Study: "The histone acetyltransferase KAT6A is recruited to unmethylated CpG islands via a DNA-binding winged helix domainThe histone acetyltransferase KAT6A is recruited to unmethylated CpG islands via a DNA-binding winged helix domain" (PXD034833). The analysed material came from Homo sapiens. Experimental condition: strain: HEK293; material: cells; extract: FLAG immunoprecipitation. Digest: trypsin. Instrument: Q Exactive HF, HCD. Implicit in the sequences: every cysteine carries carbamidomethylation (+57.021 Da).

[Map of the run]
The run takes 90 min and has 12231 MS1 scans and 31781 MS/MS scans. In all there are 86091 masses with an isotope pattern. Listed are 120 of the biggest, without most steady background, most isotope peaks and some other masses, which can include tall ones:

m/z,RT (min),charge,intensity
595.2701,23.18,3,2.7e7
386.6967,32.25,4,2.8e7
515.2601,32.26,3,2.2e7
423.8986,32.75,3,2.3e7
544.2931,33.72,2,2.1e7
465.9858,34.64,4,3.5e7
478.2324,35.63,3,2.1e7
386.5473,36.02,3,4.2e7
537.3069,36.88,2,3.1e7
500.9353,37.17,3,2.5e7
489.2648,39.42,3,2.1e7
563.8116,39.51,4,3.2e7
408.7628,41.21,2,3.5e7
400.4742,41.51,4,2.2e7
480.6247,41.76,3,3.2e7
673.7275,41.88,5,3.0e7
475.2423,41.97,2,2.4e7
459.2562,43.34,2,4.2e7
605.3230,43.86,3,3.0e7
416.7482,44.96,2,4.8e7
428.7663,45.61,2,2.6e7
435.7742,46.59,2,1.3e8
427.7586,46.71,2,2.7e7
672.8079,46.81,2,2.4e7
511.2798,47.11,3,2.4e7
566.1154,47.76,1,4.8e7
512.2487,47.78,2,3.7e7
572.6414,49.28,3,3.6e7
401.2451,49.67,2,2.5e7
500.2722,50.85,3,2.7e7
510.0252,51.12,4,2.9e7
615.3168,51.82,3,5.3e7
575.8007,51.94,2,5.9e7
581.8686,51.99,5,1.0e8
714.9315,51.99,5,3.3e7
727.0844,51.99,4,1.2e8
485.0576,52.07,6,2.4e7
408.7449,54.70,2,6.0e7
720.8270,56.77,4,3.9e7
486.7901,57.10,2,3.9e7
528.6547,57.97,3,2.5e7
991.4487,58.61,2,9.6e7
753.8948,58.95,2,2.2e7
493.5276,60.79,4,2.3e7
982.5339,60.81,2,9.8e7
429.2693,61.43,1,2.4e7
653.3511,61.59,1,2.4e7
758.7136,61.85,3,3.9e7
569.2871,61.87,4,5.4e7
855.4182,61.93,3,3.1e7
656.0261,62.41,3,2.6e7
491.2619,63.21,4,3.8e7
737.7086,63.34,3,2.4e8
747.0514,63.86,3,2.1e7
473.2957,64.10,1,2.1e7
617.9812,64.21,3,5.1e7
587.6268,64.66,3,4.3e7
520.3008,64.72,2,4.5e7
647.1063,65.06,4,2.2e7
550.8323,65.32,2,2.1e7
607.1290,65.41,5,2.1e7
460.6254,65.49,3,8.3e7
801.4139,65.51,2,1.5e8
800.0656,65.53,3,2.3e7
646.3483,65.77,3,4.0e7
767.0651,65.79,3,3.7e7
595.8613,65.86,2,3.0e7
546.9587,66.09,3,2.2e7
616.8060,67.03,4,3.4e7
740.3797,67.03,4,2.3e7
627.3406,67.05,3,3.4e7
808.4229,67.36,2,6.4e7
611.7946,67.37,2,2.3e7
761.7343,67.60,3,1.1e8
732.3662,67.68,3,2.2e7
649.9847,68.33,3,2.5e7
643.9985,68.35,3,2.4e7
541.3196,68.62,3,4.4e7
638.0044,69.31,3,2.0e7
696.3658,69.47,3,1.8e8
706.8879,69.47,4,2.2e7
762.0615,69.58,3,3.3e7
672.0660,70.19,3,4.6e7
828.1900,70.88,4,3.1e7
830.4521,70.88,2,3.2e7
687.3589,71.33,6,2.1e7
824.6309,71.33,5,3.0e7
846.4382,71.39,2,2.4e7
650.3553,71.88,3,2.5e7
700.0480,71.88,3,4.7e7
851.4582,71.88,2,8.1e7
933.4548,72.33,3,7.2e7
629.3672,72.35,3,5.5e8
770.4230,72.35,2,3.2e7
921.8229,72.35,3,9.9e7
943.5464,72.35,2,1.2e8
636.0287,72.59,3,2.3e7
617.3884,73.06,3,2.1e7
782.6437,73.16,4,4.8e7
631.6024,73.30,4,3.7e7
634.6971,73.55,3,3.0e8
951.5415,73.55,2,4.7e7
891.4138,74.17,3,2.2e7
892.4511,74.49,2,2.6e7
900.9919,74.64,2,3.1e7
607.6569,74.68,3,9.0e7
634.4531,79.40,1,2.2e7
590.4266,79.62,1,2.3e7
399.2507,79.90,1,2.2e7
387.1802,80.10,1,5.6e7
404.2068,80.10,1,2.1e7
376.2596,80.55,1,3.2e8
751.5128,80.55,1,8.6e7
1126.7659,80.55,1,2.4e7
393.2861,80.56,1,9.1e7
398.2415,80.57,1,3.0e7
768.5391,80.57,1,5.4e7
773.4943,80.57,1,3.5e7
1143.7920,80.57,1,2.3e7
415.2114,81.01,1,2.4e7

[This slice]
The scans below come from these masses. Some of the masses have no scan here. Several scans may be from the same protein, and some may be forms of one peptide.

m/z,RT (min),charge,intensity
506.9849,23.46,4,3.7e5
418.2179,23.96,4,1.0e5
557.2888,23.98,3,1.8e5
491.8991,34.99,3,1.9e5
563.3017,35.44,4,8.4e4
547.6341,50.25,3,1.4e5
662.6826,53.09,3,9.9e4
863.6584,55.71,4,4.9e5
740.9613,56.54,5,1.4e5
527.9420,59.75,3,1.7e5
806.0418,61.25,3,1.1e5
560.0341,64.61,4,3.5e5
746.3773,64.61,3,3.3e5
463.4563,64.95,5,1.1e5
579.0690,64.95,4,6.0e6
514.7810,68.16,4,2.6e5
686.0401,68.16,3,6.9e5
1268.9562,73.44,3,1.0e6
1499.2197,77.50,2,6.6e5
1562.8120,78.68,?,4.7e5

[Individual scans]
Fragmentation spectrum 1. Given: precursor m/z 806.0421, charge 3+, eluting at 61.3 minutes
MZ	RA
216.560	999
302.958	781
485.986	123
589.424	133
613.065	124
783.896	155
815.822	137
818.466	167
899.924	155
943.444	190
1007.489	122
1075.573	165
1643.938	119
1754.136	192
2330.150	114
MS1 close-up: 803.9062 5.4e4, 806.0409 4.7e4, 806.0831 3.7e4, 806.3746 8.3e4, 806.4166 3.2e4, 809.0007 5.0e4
What each peak is:
818.47: y_7
1075.57: y_9
783.90: y_13^2
899.92: y_15^2
943.44: y_16^2
1007.49: y_17^2
Matches:
- SEWQSMTQESFQESSVKELR: very likely, 90%
Protein: SUN domain-containing protein 2 (SUN2, Q9UH99)

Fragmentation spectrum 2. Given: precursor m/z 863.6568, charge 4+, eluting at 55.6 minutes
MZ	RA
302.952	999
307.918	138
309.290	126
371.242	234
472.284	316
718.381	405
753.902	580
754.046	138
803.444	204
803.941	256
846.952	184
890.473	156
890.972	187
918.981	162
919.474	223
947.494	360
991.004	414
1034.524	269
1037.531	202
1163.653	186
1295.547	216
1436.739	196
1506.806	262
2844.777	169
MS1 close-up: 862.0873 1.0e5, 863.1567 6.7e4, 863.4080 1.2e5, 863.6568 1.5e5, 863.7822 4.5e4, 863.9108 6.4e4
What each peak is:
472.28: y_4
1163.65: y_10
718.38: y_13^2
1506.81: y_14
753.90: y_14^2
803.44: y_15^2
846.95: y_16^2
890.47: y_17^2
918.98: y_18^2
947.49: y_19^2
991.00: y_20^2
1034.52: y_21^2
371.24: b_3
1295.55: b_12
803.94: y_15^2 13C
890.97: y_17^2 13C
Matches:
- LTRYSQGDDDGSSSSGGSSVAGSQSTLFKDSPLR selected as M+2: very likely, 90%
Protein: SUN domain-containing protein 2 (SUN2, Q9UH99)

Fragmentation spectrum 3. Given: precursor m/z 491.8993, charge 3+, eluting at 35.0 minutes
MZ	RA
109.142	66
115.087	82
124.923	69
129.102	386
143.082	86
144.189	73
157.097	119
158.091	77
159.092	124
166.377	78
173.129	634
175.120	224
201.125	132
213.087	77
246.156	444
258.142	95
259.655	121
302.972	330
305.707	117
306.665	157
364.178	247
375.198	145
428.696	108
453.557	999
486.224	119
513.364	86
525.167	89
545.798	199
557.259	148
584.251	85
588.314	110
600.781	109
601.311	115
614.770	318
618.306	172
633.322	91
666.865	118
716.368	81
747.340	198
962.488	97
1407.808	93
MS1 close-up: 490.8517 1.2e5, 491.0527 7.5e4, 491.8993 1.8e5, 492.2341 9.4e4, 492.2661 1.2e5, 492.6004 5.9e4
What each peak is:
175.12: y_1
246.16: y_2
375.20: y_3
618.31: y_5
747.34: y_6
453.56: y_11^3
258.14: b_4^2
306.67: b_5^2
364.18: b_6^2
428.70: b_7^2
614.77: b_10^2
158.09: y_1-17
486.22: p-17^3
159.09: immonium W
Matches:
- DSRRPDEGWEAR: near certain, 99%
Protein: SUN domain-containing protein 2 (SUN2, Q9UH99)

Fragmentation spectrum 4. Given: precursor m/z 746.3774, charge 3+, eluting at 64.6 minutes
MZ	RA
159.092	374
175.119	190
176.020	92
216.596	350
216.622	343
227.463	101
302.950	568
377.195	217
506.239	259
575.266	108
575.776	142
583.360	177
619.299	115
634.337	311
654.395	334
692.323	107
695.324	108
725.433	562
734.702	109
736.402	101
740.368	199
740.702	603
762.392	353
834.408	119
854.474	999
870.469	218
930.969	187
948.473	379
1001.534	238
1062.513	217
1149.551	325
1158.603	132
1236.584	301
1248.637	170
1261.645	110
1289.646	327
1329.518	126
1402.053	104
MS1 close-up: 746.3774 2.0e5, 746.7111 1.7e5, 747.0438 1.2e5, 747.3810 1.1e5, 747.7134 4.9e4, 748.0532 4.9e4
What each peak is:
175.12: y_1
377.20: y_3
506.24: y_4
634.34: y_5
762.39: y_6
948.47: y_7
1062.51: y_8
1149.55: y_9
1236.58: y_10
692.32: y_11^2
583.36: b_5
654.40: b_6
725.43: b_7
854.47: b_8
1001.53: b_9
1289.65: b_12
930.97: b_16^2
740.37: p-18^3
740.70: p-17^3
159.09: immonium W
Matches:
- RLEALAAEFSSNWQKEAMR: near certain, 99%
Protein: SUN domain-containing protein 2 (SUN2, Q9UH99)

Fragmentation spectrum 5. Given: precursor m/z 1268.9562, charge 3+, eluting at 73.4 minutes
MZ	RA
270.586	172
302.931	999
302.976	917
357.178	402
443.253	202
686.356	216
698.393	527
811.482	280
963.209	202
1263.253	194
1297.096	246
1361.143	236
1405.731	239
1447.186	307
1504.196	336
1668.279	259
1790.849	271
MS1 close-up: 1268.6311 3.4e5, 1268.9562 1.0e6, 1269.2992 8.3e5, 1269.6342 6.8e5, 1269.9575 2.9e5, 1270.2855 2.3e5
What each peak is:
698.39: y_7
811.48: y_8
1790.85: y_17
1297.10: y_25^2
1361.14: y_27^2
1447.19: y_29^2
1668.28: y_33^2
357.18: b_3
1263.25: p-17^3
443.25: internal ISEL
Matches:
- LQDISELLATGAGLSESEAEPDGDHN[Deamidated]ITELPQAVAGR: toss-up, 45%
Protein: Suppressor of SWI4 1 homolog (PPAN, Q9NQ55), if the peptide is right

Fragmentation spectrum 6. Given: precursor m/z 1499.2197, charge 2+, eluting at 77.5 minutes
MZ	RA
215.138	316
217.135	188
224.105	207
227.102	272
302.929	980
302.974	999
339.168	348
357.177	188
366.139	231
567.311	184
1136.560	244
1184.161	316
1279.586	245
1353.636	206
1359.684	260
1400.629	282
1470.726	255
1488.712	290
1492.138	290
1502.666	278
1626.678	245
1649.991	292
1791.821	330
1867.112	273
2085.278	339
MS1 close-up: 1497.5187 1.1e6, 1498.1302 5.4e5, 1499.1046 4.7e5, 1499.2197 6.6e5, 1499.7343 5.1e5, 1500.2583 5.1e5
What each peak is: no ion series assigned
Matches: no reliable match

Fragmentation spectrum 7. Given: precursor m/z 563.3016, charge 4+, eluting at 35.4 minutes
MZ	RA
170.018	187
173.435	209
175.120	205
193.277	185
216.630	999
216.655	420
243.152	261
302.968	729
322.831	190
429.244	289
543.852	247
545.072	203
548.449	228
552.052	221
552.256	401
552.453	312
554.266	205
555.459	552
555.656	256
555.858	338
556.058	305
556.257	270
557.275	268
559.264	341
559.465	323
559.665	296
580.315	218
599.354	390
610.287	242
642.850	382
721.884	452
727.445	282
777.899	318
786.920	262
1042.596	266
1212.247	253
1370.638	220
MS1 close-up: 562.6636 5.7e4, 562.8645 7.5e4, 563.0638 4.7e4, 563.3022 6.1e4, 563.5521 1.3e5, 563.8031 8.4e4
What each peak is:
429.24: y_5
599.35: y_7
727.45: y_8
243.15: y_8^3
1042.60: y_11
642.85: y_13^2
721.88: y_15^2
580.32: b_5
777.90: y_16-17^2
Matches:
- KHQVSVEGTNQTDVKAVGGPAK: very likely, 90%
Protein: Mediator of DNA damage checkpoint protein 1 (MDC1, Q14676)

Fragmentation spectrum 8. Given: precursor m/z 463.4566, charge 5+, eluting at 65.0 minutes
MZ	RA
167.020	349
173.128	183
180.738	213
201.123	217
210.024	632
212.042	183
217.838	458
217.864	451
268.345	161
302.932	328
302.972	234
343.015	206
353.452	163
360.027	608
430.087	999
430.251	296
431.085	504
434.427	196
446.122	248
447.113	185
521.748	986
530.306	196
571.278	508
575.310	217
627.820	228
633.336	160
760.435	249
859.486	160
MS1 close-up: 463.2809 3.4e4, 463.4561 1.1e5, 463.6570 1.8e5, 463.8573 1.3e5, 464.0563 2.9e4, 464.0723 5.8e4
What each peak is:
575.31: y_5
760.44: y_7
859.49: y_8
430.25: y_8^2
530.31: y_10^2
521.75: b_9^2
571.28: b_10^2
627.82: b_11^2
Matches:
- TRRDEPTGEVLSLVGKLEGTR: very likely, 90%
Protein: U5 small nuclear ribonucleoprotein 200 kDa helicase (SNRNP200, O75643)

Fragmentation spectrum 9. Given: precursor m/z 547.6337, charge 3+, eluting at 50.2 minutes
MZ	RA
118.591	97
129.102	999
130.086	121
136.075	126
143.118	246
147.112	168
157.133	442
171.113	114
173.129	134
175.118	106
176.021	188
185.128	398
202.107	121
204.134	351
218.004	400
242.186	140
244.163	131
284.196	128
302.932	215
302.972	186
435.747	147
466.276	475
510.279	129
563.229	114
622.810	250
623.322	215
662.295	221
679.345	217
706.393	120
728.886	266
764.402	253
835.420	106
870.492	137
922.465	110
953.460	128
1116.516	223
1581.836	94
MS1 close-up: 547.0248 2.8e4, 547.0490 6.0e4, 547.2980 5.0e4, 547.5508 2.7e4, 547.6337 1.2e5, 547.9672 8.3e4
What each peak is:
147.11: y_1
204.13: y_2
563.23: y_5
662.30: y_6
953.46: y_8
1116.52: y_9
622.81: y_10^2
679.35: y_11^2
728.89: y_12^2
764.40: y_13^2
185.13: b_2
284.20: b_3
129.10: y_1-18
130.09: y_1-17
157.13: a_2
143.12: internal AV-28
171.11: internal AV
242.19: internal LK
136.08: immonium Y
Matches:
- LAVLKYYKVDEN[Deamidated]GK: near certain, 98%
Protein: Ubiquitin-ribosomal protein eS31 fusion protein (RPS27A, P62979)

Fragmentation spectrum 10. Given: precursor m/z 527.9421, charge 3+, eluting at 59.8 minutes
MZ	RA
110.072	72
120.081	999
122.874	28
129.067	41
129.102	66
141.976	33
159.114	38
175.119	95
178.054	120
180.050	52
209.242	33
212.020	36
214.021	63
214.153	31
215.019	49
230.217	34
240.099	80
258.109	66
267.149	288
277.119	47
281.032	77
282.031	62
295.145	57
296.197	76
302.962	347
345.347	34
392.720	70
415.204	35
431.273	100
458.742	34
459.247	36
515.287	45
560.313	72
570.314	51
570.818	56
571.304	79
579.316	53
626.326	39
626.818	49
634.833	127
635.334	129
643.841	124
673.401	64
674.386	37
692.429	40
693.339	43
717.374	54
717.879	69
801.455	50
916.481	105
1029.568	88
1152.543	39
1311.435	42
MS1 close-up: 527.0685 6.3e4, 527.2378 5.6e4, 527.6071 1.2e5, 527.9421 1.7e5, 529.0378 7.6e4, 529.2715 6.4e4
What each peak is:
175.12: y_1
431.27: y_3
560.31: y_4
673.40: y_5
801.46: y_6
916.48: y_7
458.74: y_7^2
1029.57: y_8
515.29: y_8^2
579.32: y_9^2
643.84: y_10^2
717.37: y_11^2
295.15: b_2
392.72: y_6-17^2
570.31: y_9-18^2
634.83: y_10-18^2
635.33: y_10-17^2
267.15: a_2
240.10: internal EQ-18
258.11: internal EQ
277.12: internal FE
120.08: immonium F
459.25: y_7^2 13C
570.82: y_9-18^2 13C
717.88: y_11^2 13C
Matches:
- FFEQLDQIEKQR selected as M+1: very likely, 90%
Protein: Transcription initiation factor TFIID subunit 4 (TAF4, O00268)

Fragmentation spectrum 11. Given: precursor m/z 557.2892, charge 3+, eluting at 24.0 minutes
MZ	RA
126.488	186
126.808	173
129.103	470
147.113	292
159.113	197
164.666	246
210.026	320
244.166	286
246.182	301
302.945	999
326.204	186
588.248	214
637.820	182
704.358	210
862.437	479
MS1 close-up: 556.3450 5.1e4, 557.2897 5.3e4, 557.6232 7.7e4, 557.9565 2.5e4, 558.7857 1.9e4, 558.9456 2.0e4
What each peak is:
147.11: y_1
246.18: y_2
704.36: y_6
862.44: y_8
129.10: y_1-18
Matches:
- KHQVSVEGTNQTDVK: very likely, 90%
Protein: Mediator of DNA damage checkpoint protein 1 (MDC1, Q14676)

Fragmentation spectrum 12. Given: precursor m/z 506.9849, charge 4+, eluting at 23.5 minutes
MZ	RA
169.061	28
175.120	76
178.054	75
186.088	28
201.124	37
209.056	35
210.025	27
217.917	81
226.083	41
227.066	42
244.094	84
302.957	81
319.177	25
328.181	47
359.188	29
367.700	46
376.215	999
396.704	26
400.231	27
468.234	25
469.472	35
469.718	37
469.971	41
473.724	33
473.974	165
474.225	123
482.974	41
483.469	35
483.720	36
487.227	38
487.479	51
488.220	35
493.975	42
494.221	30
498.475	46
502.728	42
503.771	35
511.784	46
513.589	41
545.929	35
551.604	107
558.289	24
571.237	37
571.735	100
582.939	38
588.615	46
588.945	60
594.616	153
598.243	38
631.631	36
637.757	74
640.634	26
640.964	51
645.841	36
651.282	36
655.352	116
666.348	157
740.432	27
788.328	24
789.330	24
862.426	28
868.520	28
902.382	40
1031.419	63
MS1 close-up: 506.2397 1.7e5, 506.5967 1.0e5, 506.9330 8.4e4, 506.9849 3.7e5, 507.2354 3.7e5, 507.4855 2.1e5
What each peak is:
175.12: y_1
376.22: y_5^2
511.78: y_7^2
513.59: y_11^3
551.60: y_12^3
594.62: y_13^3
244.09: b_2
637.76: b_10^2
367.70: y_5-17^2
226.08: b_2-18
227.07: b_2-17
571.24: b_9-18^2
571.74: b_9-17^2
788.33: b_12-18^2
502.73: p-17^4
Matches:
- DQENHYTDRDYRKER: very likely, 90%
Protein: Nuclear speckle splicing regulatory protein 1 (NSRP1, Q9H0G5)

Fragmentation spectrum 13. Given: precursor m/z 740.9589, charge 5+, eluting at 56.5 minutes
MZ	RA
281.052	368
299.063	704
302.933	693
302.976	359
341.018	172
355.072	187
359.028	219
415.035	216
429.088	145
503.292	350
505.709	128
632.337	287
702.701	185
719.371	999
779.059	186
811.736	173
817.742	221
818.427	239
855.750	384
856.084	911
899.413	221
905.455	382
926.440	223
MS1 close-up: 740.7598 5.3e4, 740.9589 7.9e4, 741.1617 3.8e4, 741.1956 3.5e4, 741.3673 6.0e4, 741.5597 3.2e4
What each peak is:
503.29: y_4
632.34: y_5
719.37: y_6
818.43: y_7
905.46: y_8
779.06: b_21^3
855.75: b_23^3
856.08: b_23^3 13C
Matches:
- KTQQLHPVLQKPSVFGNDSDDDDETSVSESLQR selected as M+1: long shot, 25%
- KTQQLHPVLQKPSVFGN[Deamidated]DSDDDDETSVSESLQR: long shot, 10%
- KTQQLHPVLQ[Deamidated]KPSVFGNDSDDDDETSVSESLQR: long shot, 5%
- KTQQ[Deamidated]LHPVLQKPSVFGNDSDDDDETSVSESLQR: long shot, 5%
Protein: Nuclear speckle splicing regulatory protein 1 (NSRP1, Q9H0G5), if the peptide is right

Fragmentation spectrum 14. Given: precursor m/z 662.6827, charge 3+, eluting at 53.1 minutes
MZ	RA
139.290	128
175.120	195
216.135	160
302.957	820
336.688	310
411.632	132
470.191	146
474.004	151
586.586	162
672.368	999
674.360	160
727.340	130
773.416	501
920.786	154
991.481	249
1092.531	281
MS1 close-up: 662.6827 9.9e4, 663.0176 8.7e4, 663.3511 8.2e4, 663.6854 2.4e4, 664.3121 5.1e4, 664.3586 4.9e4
What each peak is:
175.12: y_1
672.37: y_6
336.69: y_6^2
773.42: y_7
991.48: y_9
1092.53: y_10
216.14: b_2
Matches:
- SKATPGAPALTSMTPTAVER: very likely, 90%
Protein: Protein HIRA (HIRA, P54198)

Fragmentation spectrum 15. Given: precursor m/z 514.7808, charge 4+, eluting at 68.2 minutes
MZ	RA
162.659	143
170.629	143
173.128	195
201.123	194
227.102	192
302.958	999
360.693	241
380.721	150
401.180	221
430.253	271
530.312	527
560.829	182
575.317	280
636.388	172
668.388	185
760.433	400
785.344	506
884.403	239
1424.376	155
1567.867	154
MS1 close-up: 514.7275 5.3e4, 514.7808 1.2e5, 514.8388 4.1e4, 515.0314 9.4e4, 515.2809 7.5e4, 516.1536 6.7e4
Relative to scan 8, the neutral mass is about 257.15 Da lighter. The peaks in common include that scan's y_5, y_7, y_8^2 and y_10^2.
What each peak is:
575.32: y_5
760.43: y_7
380.72: y_7^2
430.25: y_8^2
530.31: y_10^2
636.39: y_12^2
401.18: b_3
785.34: b_7
884.40: b_8
173.13: internal LS-28
201.12: internal LS
227.10: internal EP
Matches:
- RDEPTGEVLSLVGKLEGTR: very likely, 90%
Protein: U5 small nuclear ribonucleoprotein 200 kDa helicase (SNRNP200, O75643)

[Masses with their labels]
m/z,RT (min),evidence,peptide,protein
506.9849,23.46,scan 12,DQENHYTDRDYRKER,NSRP1
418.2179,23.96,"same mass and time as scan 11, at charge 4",KHQVSVEGTNQTDVK,MDC1
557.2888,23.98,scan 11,KHQVSVEGTNQTDVK,MDC1
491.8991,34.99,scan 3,DSRRPDEGWEAR,SUN2
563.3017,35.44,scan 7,KHQVSVEGTNQTDVKAVGGPAK,MDC1
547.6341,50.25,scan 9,LAVLKYYKVDEN[Deamidated]GK,RPS27A
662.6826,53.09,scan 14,SKATPGAPALTSMTPTAVER,HIRA
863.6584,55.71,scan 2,LTRYSQGDDDGSSSSGGSSVAGSQSTLFKDSPLR selected as M+2,SUN2
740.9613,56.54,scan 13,KTQQLHPVLQKPSVFGNDSDDDDETSVSESLQR selected as M+1 (only a guess),"NSRP1, if the peptide is right"
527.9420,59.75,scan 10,FFEQLDQIEKQR selected as M+1,TAF4
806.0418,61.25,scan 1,SEWQSMTQESFQESSVKELR,SUN2
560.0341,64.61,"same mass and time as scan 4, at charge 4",RLEALAAEFSSNWQKEAMR,SUN2
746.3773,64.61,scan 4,RLEALAAEFSSNWQKEAMR,SUN2
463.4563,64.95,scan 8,TRRDEPTGEVLSLVGKLEGTR,SNRNP200
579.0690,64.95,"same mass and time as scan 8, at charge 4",TRRDEPTGEVLSLVGKLEGTR,SNRNP200
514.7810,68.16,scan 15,RDEPTGEVLSLVGKLEGTR,SNRNP200
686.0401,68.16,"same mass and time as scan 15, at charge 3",RDEPTGEVLSLVGKLEGTR,SNRNP200
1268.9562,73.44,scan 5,LQDISELLATGAGLSESEAEPDGDHN[Deamidated]ITELPQAVAGR (only a guess),"PPAN, if the peptide is right"
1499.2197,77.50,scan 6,unknown,-
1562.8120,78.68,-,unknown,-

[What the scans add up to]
- Scans 1, 2, 3 and 4: 4 peptides of SUN domain-containing protein 2 (SUN2, Q9UH99). These scans cover residues 8-41, 253-264, 286-304 and 393-412 of its 717 residues.
- Scans 7 and 11: 2 peptides of Mediator of DNA damage checkpoint protein 1 (MDC1, Q14676). These scans cover residues 540-561 of its 2089 residues.
- Scans 8 and 15: 2 peptides of U5 small nuclear ribonucleoprotein 200 kDa helicase (SNRNP200, O75643). These scans cover residues 31-51 of its 2136 residues.